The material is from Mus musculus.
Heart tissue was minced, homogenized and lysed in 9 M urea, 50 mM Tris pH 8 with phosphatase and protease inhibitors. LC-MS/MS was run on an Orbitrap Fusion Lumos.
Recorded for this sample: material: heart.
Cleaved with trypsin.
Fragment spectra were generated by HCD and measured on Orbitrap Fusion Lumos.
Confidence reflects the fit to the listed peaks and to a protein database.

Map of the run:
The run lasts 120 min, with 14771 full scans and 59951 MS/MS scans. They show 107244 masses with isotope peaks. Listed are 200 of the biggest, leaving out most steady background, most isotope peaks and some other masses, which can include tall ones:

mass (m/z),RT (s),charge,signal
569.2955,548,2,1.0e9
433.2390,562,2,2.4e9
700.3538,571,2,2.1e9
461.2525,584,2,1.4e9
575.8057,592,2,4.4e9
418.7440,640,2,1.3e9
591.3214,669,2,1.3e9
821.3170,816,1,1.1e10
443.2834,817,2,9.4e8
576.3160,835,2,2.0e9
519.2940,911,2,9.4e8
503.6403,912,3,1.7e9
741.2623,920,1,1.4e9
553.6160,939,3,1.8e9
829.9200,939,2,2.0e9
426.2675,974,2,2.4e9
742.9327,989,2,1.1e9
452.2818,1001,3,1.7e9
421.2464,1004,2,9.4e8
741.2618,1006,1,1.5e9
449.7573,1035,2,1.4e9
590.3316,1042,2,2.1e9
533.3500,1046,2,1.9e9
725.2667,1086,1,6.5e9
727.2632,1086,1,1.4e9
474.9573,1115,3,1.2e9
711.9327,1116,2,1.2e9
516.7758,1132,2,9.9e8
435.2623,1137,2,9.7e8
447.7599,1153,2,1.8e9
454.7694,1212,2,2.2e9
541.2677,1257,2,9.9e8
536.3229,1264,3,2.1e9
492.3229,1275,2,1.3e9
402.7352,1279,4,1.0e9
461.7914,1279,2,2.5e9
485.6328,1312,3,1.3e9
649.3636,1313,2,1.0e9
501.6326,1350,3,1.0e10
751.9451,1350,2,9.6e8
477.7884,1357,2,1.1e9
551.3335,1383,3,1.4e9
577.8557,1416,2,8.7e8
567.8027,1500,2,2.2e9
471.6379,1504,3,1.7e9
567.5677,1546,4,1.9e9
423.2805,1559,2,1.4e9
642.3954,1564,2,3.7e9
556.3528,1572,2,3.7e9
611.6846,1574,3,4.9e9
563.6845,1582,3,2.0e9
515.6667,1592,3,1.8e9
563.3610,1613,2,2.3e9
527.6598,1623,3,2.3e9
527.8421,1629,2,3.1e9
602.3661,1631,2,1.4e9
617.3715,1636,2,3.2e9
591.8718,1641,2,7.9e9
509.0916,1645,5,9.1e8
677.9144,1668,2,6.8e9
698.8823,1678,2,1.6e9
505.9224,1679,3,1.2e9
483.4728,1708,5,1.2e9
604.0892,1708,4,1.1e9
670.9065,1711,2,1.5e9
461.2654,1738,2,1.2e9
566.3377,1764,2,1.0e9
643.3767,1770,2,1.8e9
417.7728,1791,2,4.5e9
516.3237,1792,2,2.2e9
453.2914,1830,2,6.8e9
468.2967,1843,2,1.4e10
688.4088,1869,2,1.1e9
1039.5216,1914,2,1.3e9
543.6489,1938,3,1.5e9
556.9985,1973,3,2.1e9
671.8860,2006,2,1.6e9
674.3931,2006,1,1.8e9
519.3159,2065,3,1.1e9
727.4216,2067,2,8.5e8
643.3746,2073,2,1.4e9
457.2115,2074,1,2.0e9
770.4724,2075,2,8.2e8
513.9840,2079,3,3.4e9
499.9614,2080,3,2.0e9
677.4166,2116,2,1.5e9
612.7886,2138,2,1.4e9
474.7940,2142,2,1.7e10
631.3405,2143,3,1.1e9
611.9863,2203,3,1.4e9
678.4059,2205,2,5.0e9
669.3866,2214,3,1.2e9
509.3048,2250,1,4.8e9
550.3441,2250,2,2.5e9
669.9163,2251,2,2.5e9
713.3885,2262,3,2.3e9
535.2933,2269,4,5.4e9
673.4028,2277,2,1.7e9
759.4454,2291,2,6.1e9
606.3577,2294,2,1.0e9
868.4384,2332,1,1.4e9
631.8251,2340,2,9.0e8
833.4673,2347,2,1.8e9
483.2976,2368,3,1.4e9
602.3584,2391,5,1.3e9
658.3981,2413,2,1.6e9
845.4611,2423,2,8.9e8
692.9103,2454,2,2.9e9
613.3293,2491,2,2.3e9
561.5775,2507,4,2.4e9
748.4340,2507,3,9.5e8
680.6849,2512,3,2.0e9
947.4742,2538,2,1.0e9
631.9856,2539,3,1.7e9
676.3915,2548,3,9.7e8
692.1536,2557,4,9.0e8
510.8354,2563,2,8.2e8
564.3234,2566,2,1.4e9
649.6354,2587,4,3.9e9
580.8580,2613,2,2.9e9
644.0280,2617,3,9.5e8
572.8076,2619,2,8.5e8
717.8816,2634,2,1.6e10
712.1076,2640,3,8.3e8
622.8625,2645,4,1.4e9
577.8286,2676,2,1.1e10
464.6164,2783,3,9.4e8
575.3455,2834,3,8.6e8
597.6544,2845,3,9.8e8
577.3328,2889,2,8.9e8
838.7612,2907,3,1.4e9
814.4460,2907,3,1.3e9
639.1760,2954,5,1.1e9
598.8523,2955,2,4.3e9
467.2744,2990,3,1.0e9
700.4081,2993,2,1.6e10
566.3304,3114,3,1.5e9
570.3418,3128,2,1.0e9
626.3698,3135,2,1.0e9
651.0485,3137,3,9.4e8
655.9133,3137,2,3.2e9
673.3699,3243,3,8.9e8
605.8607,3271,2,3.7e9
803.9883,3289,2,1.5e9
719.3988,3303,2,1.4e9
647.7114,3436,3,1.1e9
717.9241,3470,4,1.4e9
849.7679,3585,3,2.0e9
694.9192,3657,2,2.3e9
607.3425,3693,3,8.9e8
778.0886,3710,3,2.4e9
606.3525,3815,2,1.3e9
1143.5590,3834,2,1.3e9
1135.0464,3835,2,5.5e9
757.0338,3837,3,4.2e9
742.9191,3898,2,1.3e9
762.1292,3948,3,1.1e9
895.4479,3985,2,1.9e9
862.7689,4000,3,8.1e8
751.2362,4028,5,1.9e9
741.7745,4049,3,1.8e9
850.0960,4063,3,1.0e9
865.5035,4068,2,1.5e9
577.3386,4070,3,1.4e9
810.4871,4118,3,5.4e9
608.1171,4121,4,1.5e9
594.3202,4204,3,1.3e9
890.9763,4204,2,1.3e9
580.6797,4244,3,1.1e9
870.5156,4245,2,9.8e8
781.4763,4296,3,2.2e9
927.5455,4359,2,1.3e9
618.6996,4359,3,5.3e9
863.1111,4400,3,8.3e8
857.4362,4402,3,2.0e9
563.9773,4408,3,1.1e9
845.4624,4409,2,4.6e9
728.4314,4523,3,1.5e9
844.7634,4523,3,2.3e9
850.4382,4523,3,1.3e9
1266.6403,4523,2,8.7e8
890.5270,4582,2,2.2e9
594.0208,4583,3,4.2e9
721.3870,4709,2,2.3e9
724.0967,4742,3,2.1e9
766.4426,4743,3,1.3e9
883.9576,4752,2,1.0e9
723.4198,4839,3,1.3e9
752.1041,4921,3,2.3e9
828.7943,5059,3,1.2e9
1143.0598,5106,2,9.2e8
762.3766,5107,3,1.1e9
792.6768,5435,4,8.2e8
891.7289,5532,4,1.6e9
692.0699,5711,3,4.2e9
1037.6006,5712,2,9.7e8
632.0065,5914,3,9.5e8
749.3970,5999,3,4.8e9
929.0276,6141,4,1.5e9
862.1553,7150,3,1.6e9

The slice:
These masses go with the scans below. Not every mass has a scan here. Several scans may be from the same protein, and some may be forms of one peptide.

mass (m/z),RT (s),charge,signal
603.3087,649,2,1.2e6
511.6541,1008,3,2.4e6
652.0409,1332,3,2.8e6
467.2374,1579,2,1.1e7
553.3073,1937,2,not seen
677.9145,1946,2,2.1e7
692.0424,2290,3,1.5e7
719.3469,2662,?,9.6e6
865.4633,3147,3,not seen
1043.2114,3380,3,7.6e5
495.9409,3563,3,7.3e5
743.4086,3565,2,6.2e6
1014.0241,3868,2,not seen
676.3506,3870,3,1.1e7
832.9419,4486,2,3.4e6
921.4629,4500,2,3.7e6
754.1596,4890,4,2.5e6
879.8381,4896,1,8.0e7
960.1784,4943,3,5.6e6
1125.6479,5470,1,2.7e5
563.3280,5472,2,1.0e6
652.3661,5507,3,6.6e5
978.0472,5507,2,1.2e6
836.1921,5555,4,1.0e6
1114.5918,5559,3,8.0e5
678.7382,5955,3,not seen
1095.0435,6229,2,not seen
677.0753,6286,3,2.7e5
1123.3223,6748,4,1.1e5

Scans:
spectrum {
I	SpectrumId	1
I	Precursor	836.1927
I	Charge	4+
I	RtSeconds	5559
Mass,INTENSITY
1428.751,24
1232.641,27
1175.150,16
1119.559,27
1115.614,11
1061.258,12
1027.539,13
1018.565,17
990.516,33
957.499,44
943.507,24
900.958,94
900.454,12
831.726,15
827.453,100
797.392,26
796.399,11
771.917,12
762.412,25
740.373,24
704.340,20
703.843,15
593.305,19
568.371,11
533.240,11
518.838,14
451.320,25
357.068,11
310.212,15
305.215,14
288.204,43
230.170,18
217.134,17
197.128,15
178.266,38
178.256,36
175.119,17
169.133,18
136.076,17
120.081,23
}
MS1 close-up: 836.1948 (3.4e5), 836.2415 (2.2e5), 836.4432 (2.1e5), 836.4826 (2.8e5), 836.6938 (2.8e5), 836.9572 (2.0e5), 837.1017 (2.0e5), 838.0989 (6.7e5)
First choice: [TMTpro]-C[Carbamidomethyl]QFGPTDK[TMTpro]EEIPVLEYPLQQWR [99%]
From: Peroxisomal acyl-coenzyme A oxidase 3 (Acox3, Q9EPL9)
Identified fragments: 120.081 is imm F, 136.076 is imm Y, 169.133 is internal PV-28, 175.119 is y1, 197.128 is internal PV, 305.215 is cleaved tag, 310.212 is internal IPV, 593.305 is b2, 740.373 is b3, 771.917 is b8^2+, 797.392 is b4, 827.453 is y6, 900.958 is b10^2+, 957.499 is b11^2+, 990.516 is y7, 1119.559 is y8, 1232.641 is y9, 1428.751 is y11

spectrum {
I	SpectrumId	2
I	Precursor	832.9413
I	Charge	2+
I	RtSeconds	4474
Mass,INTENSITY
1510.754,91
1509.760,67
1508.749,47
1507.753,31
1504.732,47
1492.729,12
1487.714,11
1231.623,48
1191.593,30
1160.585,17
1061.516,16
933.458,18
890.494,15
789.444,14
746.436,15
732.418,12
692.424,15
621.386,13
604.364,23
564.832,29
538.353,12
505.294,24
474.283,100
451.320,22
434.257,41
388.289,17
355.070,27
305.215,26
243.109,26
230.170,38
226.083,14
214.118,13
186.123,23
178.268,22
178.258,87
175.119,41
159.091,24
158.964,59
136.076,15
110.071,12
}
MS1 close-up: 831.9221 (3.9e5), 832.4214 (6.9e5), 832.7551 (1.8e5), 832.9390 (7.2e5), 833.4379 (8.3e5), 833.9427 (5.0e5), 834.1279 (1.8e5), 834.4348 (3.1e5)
First choice: [TMTpro]-EAVQGTWDLWR [99%]
From: Serum amyloid A-4 protein (Saa4, P31532)
Identified fragments: 159.091 is imm W, 175.119 is y1, 305.215 is cleaved tag, 434.257 is b1, 474.283 is y3, 505.294 is b2, 604.364 is b3, 732.418 is b4, 789.444 is b5, 890.494 is b6, 933.458 is y7, 1061.516 is y8, 1160.585 is y9, 1191.593 is b8, 1231.623 is y10

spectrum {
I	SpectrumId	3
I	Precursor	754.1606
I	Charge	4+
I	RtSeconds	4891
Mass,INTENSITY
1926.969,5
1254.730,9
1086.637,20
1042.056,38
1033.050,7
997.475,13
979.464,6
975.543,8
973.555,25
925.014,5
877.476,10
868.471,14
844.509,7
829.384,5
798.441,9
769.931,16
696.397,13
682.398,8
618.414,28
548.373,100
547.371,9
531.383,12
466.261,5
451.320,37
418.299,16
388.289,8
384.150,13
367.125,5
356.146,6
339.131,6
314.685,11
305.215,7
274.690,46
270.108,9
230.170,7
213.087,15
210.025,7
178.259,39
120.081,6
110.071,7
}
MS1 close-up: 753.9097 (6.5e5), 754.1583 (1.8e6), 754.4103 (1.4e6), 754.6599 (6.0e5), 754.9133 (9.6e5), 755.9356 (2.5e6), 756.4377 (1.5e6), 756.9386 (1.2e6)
First choice: [TMTpro]-LISPEELPAHFGGTLTDPDGNPK[TMTpro] [99%]
From: SEC14-like 3 (S. cerevisiae) (Sec14l3, Q5SQ27)
Identified fragments: 110.071 is imm H, 120.081 is imm F, 213.087 is internal DP, 270.108 is internal PDG, 274.690 is y2^2+, 305.215 is cleaved tag, 356.146 is internal PEE, 384.150 is internal PDGN, 418.299 is b1, 451.320 is y1, 466.261 is y6^2+, 531.383 is b2, 548.373 is y2, 618.414 is b3, 696.397 is b10^2+, 769.931 is b11^2+, 798.441 is b12^2+, 844.509 is b5, 868.471 is b14-18^2+, 877.476 is b14^2+, 925.014 is b15-18^2+, 973.555 is b6, 975.543 is b16-18^2+, 1033.050 is b17-18^2+, 1042.056 is b17^2+, 1086.637 is b7, 1254.730 is b9

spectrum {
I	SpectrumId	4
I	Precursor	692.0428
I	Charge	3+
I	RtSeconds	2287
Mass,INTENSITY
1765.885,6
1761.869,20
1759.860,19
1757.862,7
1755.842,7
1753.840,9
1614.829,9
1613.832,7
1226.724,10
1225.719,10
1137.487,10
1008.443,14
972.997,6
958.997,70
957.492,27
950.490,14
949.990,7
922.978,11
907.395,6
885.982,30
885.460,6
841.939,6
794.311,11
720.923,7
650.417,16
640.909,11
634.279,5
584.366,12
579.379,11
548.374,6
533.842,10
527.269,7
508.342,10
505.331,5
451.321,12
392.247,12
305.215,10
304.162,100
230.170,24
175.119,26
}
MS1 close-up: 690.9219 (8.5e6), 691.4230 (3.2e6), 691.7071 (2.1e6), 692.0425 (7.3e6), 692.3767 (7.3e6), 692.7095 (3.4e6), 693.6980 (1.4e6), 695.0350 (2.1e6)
First choice: [TMTpro]-SIK[TMTpro]ETIC[Carbamidomethyl]SQDER [99%]
From: Coronin-1C (Coro1c, Q9WUM4)
Identified fragments: 175.119 is y1, 304.162 is y2, 305.215 is cleaved tag, 392.247 is b1, 505.331 is b2, 533.842 is b4^2+, 584.366 is b5^2+, 634.279 is y5, 640.909 is b6^2+, 720.923 is b7^2+, 794.311 is y6, 841.939 is y11^2+, 885.982 is b10^2+, 907.395 is y7, 1008.443 is y8, 1137.487 is y9

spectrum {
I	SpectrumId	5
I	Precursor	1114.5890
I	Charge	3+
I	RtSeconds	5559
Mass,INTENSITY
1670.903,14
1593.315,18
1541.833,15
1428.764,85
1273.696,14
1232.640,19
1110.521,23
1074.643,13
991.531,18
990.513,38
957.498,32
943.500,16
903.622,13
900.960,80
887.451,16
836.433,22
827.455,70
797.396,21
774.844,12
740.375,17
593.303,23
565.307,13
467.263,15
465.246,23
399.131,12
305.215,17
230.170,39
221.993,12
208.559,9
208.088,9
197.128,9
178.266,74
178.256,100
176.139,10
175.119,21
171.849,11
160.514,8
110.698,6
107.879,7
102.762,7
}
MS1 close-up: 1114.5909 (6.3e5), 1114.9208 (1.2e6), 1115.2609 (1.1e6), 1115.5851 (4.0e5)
The same neutral mass as scan 1, in a different charge state and at about the same time. Shared peaks include scan 1's b4, b10^2+, b11^2+, y1, y6, y7, y9 and y11.
First choice: [TMTpro]-C[Carbamidomethyl]QFGPTDK[TMTpro]EEIPVLEYPLQQWR [99%]
From: Peroxisomal acyl-coenzyme A oxidase 3 (Acox3, Q9EPL9)
Identified fragments: 175.119 is y1, 197.128 is internal PV, 305.215 is cleaved tag, 465.246 is b1, 467.263 is internal PLQQ, 565.307 is a2, 593.303 is b2, 740.375 is b3, 797.396 is b4, 827.455 is y6, 836.433 is b9^2+, 900.960 is b10^2+, 957.498 is b11^2+, 990.513 is y7, 1110.521 is b7, 1232.640 is y9, 1428.764 is y11, 1541.833 is y12, 1670.903 is y13

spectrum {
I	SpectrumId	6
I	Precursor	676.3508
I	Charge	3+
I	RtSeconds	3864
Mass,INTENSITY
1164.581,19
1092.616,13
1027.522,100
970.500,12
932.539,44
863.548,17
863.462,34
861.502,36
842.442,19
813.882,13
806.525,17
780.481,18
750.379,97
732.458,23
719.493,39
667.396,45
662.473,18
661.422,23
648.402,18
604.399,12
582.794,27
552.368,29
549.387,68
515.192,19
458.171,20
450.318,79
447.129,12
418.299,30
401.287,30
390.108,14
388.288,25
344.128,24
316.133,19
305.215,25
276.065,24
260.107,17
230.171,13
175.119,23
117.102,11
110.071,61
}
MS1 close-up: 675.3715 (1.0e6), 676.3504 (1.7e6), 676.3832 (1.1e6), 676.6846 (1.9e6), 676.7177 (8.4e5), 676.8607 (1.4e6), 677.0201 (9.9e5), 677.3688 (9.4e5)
First choice: [TMTpro]-IC[Carbamidomethyl]GDIHGQYYDLLR [99%]
From: Serine/threonine-protein phosphatase PP1-alpha catalytic subunit (Ppp1ca, P62137) (or a close relative)
Identified fragments: 110.071 is imm H, 175.119 is y1, 305.215 is cleaved tag, 401.287 is y3, 418.299 is b1, 582.794 is y9^2+, 750.379 is b4, 813.882 is b11^2+, 842.442 is y6, 863.462 is b5, 970.500 is y7, 1027.522 is y8, 1164.581 is y9

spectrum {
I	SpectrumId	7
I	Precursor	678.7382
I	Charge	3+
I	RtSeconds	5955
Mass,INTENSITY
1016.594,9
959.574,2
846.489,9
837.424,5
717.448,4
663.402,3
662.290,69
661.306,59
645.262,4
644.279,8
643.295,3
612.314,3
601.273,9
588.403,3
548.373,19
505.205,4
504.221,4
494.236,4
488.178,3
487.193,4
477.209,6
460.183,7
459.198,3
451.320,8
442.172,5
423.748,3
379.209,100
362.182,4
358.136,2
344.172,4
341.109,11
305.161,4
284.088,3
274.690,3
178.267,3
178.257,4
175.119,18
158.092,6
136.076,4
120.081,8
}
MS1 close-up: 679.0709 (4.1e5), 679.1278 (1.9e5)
First choice: unassigned

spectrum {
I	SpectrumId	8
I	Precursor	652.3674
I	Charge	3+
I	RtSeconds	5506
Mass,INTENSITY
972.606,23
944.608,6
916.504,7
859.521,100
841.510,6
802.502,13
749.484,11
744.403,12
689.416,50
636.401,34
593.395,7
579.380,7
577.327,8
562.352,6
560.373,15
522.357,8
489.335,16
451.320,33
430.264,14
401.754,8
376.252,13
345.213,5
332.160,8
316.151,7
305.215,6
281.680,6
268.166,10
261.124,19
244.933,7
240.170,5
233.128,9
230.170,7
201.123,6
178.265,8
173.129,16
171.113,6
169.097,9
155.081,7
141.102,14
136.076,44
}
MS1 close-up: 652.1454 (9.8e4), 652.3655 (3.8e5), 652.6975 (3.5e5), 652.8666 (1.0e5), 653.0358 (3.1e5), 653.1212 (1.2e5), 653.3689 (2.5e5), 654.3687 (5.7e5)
First choice: TVDFLEAYPGILGQK[TMTpro] [90%]
From: Peroxisomal acyl-coenzyme A oxidase 3 (Acox3, Q9EPL9)
Identified fragments: 136.076 is imm Y, 173.129 is a2, 201.123 is b2, 268.166 is internal PGI, 281.680 is y2-17^2+, 305.215 is cleaved tag, 316.151 is b3, 332.160 is internal AYP, 451.320 is y1, 562.352 is y2-17, 579.380 is y2, 636.401 is y3, 749.484 is y4

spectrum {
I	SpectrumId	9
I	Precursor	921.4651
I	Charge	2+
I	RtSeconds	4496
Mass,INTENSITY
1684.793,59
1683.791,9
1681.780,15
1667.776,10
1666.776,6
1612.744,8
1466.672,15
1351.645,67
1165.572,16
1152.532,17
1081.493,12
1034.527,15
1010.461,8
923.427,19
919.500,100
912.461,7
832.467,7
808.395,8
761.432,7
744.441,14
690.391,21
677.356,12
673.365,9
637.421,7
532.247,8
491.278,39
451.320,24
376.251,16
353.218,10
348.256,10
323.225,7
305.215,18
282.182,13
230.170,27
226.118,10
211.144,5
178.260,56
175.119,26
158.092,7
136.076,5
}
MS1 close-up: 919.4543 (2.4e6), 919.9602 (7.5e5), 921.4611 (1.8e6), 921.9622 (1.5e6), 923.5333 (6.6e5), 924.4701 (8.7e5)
First choice: [TMTpro]-ADWMDSAAPLAAYR [99%]
From: Peroxisomal acyl-coenzyme A oxidase 3 (Acox3, Q9EPL9)
Identified fragments: 136.076 is imm Y, 158.092 is y1-17, 175.119 is y1, 211.144 is internal PL, 282.182 is internal APL, 305.215 is cleaved tag, 348.256 is a1, 353.218 is internal AAPL, 376.251 is b1, 491.278 is b2, 673.365 is y6-17, 677.356 is b3, 690.391 is y6, 761.432 is y7, 808.395 is b4, 832.467 is y8, 912.461 is precursor-18^2+, 919.500 is y9, 923.427 is b5, 1010.461 is b6, 1034.527 is y10, 1081.493 is b7, 1152.532 is b8, 1165.572 is y11, 1351.645 is y12, 1466.672 is y13

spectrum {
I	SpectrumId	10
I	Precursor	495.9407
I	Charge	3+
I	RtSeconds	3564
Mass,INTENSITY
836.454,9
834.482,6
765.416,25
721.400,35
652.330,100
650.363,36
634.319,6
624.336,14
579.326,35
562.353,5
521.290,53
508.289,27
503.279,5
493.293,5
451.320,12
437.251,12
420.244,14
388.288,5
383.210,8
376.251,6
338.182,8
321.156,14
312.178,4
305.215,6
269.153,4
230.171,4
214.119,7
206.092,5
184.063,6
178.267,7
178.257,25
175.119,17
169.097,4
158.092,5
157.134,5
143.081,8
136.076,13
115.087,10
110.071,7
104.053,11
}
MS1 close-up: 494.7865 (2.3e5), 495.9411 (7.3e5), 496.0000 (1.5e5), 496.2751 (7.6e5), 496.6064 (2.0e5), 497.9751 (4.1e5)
First choice: [TMTpro]-DTMLAAAAVYR [99%]
From: Arginine-hydroxylase NDUFAF5, mitochondrial (Ndufaf5, A2APY7)
Identified fragments: 104.053 is imm M, 115.087 is internal AA-28, 136.076 is imm Y, 143.081 is internal AA, 158.092 is y1-17, 175.119 is y1, 214.119 is internal AAA, 305.215 is cleaved tag, 321.156 is y2-17, 338.182 is y2, 420.244 is b1, 437.251 is y3, 493.293 is a2, 503.279 is b2-18, 508.289 is y4, 521.290 is b2, 579.326 is y5, 624.336 is a3, 634.319 is b3-18, 650.363 is y6, 652.330 is b3, 721.400 is y7, 765.416 is b4, 834.482 is y8, 836.454 is b5

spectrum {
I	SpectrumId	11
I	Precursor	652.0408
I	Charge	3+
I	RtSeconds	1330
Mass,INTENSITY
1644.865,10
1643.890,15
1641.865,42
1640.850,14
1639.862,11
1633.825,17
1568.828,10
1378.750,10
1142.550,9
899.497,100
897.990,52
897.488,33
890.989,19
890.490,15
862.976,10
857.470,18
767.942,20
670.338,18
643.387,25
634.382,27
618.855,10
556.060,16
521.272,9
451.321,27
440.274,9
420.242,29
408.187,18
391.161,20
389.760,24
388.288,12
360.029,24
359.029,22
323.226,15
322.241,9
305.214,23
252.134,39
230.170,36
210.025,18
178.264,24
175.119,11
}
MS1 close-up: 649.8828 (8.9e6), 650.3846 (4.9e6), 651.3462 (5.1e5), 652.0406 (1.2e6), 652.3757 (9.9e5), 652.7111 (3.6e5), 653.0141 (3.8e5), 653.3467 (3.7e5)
First choice: [TMTpro]-DGSTK[TMTpro]YNEK[TMTpro] [90%]
From: Immunoglobulin heavy variable 1-78 (Ighv1-78, A0A0G2JGN3)
Identified fragments: 305.214 is cleaved tag, 420.242 is b1, 451.321 is y1, 767.942 is y8^2+, 857.470 is y4

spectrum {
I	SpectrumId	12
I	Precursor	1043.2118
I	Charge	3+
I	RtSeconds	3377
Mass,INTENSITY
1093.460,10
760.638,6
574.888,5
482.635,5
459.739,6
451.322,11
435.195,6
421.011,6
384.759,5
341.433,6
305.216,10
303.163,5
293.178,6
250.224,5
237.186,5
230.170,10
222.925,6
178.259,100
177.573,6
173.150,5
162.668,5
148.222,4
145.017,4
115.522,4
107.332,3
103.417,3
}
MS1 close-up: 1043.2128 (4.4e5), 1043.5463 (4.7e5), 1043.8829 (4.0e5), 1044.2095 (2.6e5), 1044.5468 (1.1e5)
First choice: no reliable match

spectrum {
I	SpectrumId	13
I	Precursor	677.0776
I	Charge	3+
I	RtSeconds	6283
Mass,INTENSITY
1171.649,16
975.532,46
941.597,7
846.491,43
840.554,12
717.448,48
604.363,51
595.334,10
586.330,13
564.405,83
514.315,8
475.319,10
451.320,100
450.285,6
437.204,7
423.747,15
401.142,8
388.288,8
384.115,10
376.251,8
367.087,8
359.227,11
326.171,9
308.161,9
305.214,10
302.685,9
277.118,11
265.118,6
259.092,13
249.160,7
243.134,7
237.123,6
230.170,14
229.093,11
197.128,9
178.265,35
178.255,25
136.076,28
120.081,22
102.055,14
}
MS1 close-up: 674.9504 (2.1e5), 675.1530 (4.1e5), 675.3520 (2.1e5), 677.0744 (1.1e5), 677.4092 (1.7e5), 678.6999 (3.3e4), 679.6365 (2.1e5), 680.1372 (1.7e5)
First choice: [TMTpro]-AVEIEELTYIIK[TMTpro] [99%]
From: Syntaxin-5 (Stx5, Q8K1E0)
Identified fragments: 102.055 is imm E, 136.076 is imm Y, 237.123 is internal TY-28, 243.134 is internal EI, 259.092 is internal EE, 265.118 is internal TY, 305.214 is cleaved tag, 376.251 is b1, 451.320 is y1, 475.319 is b2, 564.405 is y2, 604.363 is b3, 717.448 is b4, 840.554 is y4, 846.491 is b5, 941.597 is y5, 975.532 is b6, 1171.649 is b8-18

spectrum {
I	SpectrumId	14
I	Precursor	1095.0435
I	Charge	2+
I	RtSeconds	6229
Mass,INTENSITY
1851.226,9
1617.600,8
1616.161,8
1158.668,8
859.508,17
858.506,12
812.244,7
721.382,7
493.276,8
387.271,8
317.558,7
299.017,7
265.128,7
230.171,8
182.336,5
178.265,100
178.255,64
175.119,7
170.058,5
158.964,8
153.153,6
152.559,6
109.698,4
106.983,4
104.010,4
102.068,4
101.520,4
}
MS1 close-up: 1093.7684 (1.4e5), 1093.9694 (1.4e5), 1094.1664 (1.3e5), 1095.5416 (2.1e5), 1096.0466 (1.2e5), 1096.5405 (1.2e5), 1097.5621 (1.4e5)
First choice: [TMTpro]-GMLDMC[Carbamidomethyl]GFDTAALDVIR [85%]
From: RNA-binding protein Ro60 (RO60, O08848)
Identified fragments: 175.119 is y1, 387.271 is y3, 493.276 is b2, 721.382 is b4, 858.506 is y8

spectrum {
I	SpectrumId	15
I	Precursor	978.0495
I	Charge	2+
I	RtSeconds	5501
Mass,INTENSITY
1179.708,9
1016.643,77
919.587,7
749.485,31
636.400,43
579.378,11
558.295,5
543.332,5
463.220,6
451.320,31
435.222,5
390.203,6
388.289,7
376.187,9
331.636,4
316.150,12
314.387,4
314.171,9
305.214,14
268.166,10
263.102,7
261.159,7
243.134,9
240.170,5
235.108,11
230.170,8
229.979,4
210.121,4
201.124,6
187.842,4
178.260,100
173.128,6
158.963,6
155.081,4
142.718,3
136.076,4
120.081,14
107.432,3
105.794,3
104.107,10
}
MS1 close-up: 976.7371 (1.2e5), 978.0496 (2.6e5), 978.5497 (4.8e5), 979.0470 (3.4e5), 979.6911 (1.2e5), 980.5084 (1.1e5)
Same neutral mass as scan 8, in a different charge state and at about the same time. Recurring here: scan 8's b2, b3, y1, y2, y3 and y4.
First choice: TVDFLEAYPGILGQK[TMTpro] [99%]
From: Peroxisomal acyl-coenzyme A oxidase 3 (Acox3, Q9EPL9)
Identified fragments: 120.081 is imm F, 136.076 is imm Y, 155.081 is internal PG, 173.128 is a2, 201.124 is b2, 235.108 is internal AY, 243.134 is internal LE, 261.159 is internal FL, 263.102 is internal DF, 268.166 is internal PGI, 305.214 is cleaved tag, 314.171 is internal LEA, 316.150 is b3, 376.187 is internal DFL, 390.203 is internal FLE, 435.222 is a4, 451.320 is y1, 463.220 is b4, 558.295 is b5-18, 579.378 is y2, 636.400 is y3, 749.485 is y4, 919.587 is y6, 1016.643 is y7, 1179.708 is y8

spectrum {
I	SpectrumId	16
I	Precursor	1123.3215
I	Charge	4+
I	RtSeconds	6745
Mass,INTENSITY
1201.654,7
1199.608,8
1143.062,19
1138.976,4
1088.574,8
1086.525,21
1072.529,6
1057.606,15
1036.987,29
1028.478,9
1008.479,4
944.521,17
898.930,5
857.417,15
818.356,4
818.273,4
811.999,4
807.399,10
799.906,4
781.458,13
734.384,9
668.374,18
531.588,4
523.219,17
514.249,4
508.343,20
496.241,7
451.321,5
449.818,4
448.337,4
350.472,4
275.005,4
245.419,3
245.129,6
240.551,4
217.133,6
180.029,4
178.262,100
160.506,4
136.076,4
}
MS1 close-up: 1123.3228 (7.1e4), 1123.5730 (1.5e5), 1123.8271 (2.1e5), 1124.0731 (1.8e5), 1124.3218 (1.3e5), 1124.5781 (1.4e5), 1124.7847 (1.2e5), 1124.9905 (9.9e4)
First choice: [TMTpro]-NMQEPIALHEMDTSNGVLLPFYDPDTSIIYLC[Carbamidomethyl]GK[TMTpro] [99%]
From: Coronin-1C (Coro1c, Q9WUM4)
Identified fragments: 136.076 is imm Y, 217.133 is internal PF-28, 245.129 is internal PF, 451.321 is y1, 508.343 is y2, 514.249 is internal PDTSI, 523.219 is internal PFYD, 668.374 is y3, 734.384 is b10^2+, 781.458 is y4, 799.906 is b11^2+, 807.399 is b4, 857.417 is b12^2+, 898.930 is b13-18^2+, 944.521 is y5, 1008.479 is b15^2+, 1028.478 is b16-17^2+, 1036.987 is b16^2+, 1057.606 is y6, 1086.525 is b17^2+, 1088.574 is b7, 1143.062 is b18^2+, 1199.608 is b19^2+, 1201.654 is b8

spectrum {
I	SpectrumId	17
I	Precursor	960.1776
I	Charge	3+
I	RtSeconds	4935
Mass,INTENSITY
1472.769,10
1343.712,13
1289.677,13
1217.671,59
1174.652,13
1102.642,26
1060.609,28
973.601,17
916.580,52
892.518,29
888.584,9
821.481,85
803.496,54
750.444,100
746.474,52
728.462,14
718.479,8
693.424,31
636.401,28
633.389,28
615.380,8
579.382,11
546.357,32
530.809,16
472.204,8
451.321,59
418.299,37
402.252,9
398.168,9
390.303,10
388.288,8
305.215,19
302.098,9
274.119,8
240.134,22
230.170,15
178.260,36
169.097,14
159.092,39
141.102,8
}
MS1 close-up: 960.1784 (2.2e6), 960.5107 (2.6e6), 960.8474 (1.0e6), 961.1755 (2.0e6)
First choice: [TMTpro]-IQSLGLGEDWSVDGGPAAAGGGQK[TMTpro] [99%]
From: Procollagen-lysine,2-oxoglutarate 5-dioxygenase 1 (Plod1, Q9R0E2)
Identified fragments: 141.102 is internal PA-28, 159.092 is imm W, 169.097 is internal PA, 240.134 is internal PAA, 274.119 is internal WS, 302.098 is internal GED, 305.215 is cleaved tag, 390.303 is a1, 418.299 is b1, 451.321 is y1, 530.809 is y9^2+, 546.357 is b2, 579.382 is y2, 615.380 is b3-18, 633.389 is b3, 636.401 is y3, 693.424 is y4, 718.479 is a4, 728.462 is b4-18, 746.474 is b4, 750.444 is y5, 803.496 is b5, 821.481 is y6, 888.584 is a6, 892.518 is y7, 916.580 is b6, 973.601 is b7, 1060.609 is y9, 1102.642 is b8, 1174.652 is y11, 1217.671 is b9, 1289.677 is y12, 1472.769 is b11-18

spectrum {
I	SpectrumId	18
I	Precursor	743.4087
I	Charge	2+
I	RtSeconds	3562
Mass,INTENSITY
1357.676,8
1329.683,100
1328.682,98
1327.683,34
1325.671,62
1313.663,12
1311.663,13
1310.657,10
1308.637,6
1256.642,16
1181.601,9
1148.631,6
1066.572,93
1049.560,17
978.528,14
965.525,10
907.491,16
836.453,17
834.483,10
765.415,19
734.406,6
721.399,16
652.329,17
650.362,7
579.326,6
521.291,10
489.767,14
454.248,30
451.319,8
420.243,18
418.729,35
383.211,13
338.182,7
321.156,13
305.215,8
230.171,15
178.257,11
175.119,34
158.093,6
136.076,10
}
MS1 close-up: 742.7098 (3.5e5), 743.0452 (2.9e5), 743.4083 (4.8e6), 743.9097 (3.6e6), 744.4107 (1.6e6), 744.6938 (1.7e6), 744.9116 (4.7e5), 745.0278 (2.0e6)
Same neutral mass as scan 10, in a different charge state and at about the same time. Recurring here: scan 10's b4, b5, y1, y2, y5, y6, y7 and y8.
First choice: [TMTpro]-DTMLAAAAVYR [99%]
From: Arginine-hydroxylase NDUFAF5, mitochondrial (Ndufaf5, A2APY7)
Identified fragments: 136.076 is imm Y, 158.093 is y1-17, 175.119 is y1, 305.215 is cleaved tag, 321.156 is y2-17, 338.182 is y2, 420.243 is b1, 521.291 is b2, 579.326 is y5, 650.362 is y6, 652.329 is b3, 721.399 is y7, 734.406 is precursor-18^2+, 765.415 is b4, 834.483 is y8, 836.453 is b5, 907.491 is b6, 965.525 is y9, 978.528 is b7, 1049.560 is b8, 1066.572 is y10, 1148.631 is b9

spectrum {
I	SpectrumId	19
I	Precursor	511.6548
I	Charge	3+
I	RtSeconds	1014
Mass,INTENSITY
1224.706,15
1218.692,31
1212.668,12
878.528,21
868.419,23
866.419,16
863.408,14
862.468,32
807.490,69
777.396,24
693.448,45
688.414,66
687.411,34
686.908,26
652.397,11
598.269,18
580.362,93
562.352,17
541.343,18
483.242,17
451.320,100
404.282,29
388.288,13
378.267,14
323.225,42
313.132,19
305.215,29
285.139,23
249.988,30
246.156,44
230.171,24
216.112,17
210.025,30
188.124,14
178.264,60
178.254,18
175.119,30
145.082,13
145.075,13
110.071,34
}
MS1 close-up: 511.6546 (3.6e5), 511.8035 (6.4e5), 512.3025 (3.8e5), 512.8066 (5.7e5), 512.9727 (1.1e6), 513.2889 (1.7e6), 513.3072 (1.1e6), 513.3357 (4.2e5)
First choice: no reliable match

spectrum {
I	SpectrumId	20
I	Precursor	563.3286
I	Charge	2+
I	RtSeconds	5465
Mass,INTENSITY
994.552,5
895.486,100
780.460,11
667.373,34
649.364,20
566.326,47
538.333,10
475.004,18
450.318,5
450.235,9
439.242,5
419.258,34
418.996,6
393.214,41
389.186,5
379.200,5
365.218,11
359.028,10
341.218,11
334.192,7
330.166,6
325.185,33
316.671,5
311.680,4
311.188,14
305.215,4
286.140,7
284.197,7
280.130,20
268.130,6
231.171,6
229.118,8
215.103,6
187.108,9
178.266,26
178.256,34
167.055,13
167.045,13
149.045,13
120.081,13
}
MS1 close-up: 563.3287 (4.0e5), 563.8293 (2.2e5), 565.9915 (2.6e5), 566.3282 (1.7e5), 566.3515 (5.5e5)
First choice: [TMTpro]-NFTLDVI [99%]
From: RNA-binding protein Ro60 (RO60, O08848)
Identified fragments: 120.081 is imm F, 187.108 is internal DV-28, 215.103 is internal DV, 229.118 is internal LD, 231.171 is y2, 305.215 is cleaved tag, 330.166 is internal TLD, 419.258 is b1, 538.333 is a2, 566.326 is b2, 649.364 is b3-18, 667.373 is b3, 780.460 is b4, 895.486 is b5, 994.552 is b6

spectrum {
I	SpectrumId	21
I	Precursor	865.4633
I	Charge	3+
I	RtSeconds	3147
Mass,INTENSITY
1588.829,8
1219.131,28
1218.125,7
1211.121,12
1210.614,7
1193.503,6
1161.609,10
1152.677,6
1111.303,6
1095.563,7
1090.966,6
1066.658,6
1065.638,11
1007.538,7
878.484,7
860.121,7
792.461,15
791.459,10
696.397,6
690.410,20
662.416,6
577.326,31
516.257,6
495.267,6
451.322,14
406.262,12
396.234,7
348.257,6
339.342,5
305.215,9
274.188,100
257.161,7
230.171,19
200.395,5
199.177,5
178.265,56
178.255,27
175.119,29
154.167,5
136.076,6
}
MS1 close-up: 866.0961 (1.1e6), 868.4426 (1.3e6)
First choice: [TMTpro]-TGNITSEGTYNSPFK[TMTpro]DVR [99%]
From: Peroxisomal acyl-coenzyme A oxidase 3 (Acox3, Q9EPL9)
Identified fragments: 136.076 is imm Y, 175.119 is y1, 257.161 is y2-17, 274.188 is y2, 305.215 is cleaved tag, 406.262 is b1, 577.326 is b3, 662.416 is a4, 690.410 is b4, 791.459 is b5, 792.461 is internal PFK[TMTpro]D, 878.484 is b6, 1007.538 is b7, 1065.638 is y6, 1152.677 is y7

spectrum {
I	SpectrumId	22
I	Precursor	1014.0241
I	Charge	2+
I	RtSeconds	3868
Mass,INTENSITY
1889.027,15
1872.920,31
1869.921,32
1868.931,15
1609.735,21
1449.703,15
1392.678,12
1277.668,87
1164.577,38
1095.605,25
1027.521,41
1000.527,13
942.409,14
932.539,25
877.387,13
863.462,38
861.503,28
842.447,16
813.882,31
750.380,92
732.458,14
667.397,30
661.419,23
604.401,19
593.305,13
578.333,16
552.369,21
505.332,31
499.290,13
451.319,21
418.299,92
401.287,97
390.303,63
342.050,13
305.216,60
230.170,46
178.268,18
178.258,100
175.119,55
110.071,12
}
Same neutral mass as scan 6, at another charge and at about the same time. Recurring here: that scan's b4, b5, b11^2+, y1, y3, y6, y8 and y9.
First choice: [TMTpro]-IC[Carbamidomethyl]GDIHGQYYDLLR [99%]
From: Serine/threonine-protein phosphatase PP1-alpha catalytic subunit (Ppp1ca, P62137) (or a close relative)
Identified fragments: 110.071 is imm H, 175.119 is y1, 305.216 is cleaved tag, 390.303 is a1, 401.287 is y3, 418.299 is b1, 499.290 is y4-17, 578.333 is b2, 593.305 is b8^2+, 750.380 is b4, 813.882 is b11^2+, 842.447 is y6, 863.462 is b5, 1000.527 is b6, 1027.521 is y8, 1164.577 is y9, 1277.668 is y10, 1392.678 is y11, 1449.703 is y12, 1609.735 is y13

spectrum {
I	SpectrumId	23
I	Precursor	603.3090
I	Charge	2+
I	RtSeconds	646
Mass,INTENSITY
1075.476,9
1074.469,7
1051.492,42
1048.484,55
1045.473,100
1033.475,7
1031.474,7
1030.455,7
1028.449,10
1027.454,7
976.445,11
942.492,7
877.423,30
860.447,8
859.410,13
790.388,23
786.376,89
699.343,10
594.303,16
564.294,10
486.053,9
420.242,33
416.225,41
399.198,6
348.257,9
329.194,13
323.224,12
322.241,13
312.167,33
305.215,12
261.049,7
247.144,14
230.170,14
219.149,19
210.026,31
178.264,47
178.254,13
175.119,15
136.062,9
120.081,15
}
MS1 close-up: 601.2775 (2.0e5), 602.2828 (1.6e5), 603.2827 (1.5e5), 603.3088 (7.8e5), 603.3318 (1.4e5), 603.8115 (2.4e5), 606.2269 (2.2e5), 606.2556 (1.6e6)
First choice: [TMTpro]-DSGPESPGR [99%]
From: Protein prune homolog 2 (Prune2, Q52KR3)
Identified fragments: 175.119 is y1, 305.215 is cleaved tag, 312.167 is y3-17, 329.194 is y3, 399.198 is y4-17, 416.225 is y4, 420.242 is b1, 564.294 is b3, 594.303 is precursor-18^2+, 699.343 is y7, 786.376 is y8, 790.388 is b5, 859.410 is b6-18, 877.423 is b6

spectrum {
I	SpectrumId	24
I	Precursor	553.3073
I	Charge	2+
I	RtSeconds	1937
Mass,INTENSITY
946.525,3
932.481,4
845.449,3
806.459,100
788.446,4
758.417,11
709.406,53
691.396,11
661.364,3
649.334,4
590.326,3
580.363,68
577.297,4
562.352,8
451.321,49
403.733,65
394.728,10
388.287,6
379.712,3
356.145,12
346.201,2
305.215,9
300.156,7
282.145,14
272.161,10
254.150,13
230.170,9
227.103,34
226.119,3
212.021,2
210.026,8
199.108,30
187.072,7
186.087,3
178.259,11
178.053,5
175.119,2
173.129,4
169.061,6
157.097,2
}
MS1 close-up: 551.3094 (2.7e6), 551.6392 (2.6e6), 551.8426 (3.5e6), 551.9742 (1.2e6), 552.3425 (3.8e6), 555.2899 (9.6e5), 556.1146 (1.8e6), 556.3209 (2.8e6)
First choice: [Acetyl]-GSLPEEK[TMTpro] [99%]
From: Peroxisomal acyl-coenzyme A oxidase 3 (Acox3, Q9EPL9)
Identified fragments: 169.061 is b2-18, 187.072 is b2, 199.108 is internal PE-28, 227.103 is internal PE, 272.161 is a3, 282.145 is b3-18, 300.156 is b3, 305.215 is cleaved tag, 356.145 is internal PEE, 394.728 is y4-18^2+, 403.733 is y4^2+, 451.321 is y1, 562.352 is y2-18, 580.363 is y2, 691.396 is y3-18, 709.406 is y3, 788.446 is y4-18, 806.459 is y4

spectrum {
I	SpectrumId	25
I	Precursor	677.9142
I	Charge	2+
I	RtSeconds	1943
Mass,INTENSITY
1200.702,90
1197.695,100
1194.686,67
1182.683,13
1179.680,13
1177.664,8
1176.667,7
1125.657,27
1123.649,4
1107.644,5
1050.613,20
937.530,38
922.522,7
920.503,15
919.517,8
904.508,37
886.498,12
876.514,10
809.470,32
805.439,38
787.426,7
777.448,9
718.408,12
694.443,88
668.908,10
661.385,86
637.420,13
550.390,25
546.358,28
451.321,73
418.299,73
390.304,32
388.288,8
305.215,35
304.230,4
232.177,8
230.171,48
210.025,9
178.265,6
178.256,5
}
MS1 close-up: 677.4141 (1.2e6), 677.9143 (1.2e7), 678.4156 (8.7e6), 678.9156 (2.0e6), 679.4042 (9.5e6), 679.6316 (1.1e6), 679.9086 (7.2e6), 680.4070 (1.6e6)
First choice: [TMTpro]-LQDGSVK[TMTpro] [99%]
From: Protein-L-isoaspartate(D-aspartate) O-methyltransferase (Pcmt1, P23506)
Identified fragments: 305.215 is cleaved tag, 390.304 is a1, 418.299 is b1, 451.321 is y1, 546.358 is b2, 550.390 is y2, 637.420 is y3, 661.385 is b3, 668.908 is precursor-18^2+, 694.443 is y4, 718.408 is b4, 777.448 is a5, 787.426 is b5-18, 805.439 is b5, 809.470 is y5, 876.514 is a6, 886.498 is b6-18, 904.508 is b6, 919.517 is y6-18, 920.503 is y6-17, 937.530 is y6

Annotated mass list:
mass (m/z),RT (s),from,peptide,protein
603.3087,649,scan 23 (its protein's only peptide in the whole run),[TMTpro]-DSGPESPGR,Prune2 (rests on one peptide)
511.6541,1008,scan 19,unknown,-
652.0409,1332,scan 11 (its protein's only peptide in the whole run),[TMTpro]-DGSTK[TMTpro]YNEK[TMTpro],Ighv1-78 (rests on one peptide)
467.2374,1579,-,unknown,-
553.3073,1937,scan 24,[Acetyl]-GSLPEEK[TMTpro],Acox3
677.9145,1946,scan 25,[TMTpro]-LQDGSVK[TMTpro],Pcmt1
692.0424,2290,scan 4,[TMTpro]-SIK[TMTpro]ETIC[Carbamidomethyl]SQDER,Coro1c
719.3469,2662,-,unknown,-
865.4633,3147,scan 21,[TMTpro]-TGNITSEGTYNSPFK[TMTpro]DVR,Acox3
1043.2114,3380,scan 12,unknown,-
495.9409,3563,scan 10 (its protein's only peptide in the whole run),[TMTpro]-DTMLAAAAVYR,Ndufaf5 (rests on one peptide)
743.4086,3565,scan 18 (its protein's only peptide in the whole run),[TMTpro]-DTMLAAAAVYR,Ndufaf5 (rests on one peptide)
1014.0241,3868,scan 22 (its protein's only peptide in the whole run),[TMTpro]-IC[Carbamidomethyl]GDIHGQYYDLLR,Ppp1ca (or a close relative) (rests on one peptide)
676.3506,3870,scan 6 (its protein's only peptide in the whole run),[TMTpro]-IC[Carbamidomethyl]GDIHGQYYDLLR,Ppp1ca (or a close relative) (rests on one peptide)
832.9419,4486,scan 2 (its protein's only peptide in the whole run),[TMTpro]-EAVQGTWDLWR,Saa4 (rests on one peptide)
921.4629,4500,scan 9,[TMTpro]-ADWMDSAAPLAAYR,Acox3
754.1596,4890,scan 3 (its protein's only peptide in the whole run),[TMTpro]-LISPEELPAHFGGTLTDPDGNPK[TMTpro],Sec14l3 (rests on one peptide)
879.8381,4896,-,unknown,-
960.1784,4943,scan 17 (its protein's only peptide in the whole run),[TMTpro]-IQSLGLGEDWSVDGGPAAAGGGQK[TMTpro],Plod1 (rests on one peptide)
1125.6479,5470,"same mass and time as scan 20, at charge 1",[TMTpro]-NFTLDVI,RO60
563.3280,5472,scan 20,[TMTpro]-NFTLDVI,RO60
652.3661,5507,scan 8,TVDFLEAYPGILGQK[TMTpro],Acox3
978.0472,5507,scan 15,TVDFLEAYPGILGQK[TMTpro],Acox3
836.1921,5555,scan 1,[TMTpro]-C[Carbamidomethyl]QFGPTDK[TMTpro]EEIPVLEYPLQQWR,Acox3
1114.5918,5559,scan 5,[TMTpro]-C[Carbamidomethyl]QFGPTDK[TMTpro]EEIPVLEYPLQQWR,Acox3
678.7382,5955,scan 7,unknown,-
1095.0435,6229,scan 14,[TMTpro]-GMLDMC[Carbamidomethyl]GFDTAALDVIR,RO60
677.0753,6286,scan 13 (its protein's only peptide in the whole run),[TMTpro]-AVEIEELTYIIK[TMTpro],Stx5 (rests on one peptide)
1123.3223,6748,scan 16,[TMTpro]-NMQEPIALHEMDTSNGVLLPFYDPDTSIIYLC[Carbamidomethyl]GK[TMTpro],Coro1c

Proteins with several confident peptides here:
- Scans 1, 5, 8, 9, 15, 21 and 24: 5 peptides of Peroxisomal acyl-coenzyme A oxidase 3 (Acox3, Q9EPL9). These scans cover residues 2-8, 277-294, 334-355, 485-499 and 506-519 of its 700 residues.
- Scans 4 and 16: 2 peptides of Coronin-1C (Coro1c, Q9WUM4). These scans cover residues 252-285 and 450-461 of its 474 residues.
- Scans 14 and 20: 2 peptides of RNA-binding protein Ro60 (RO60, O08848). These scans cover residues 515-538 of its 538 residues.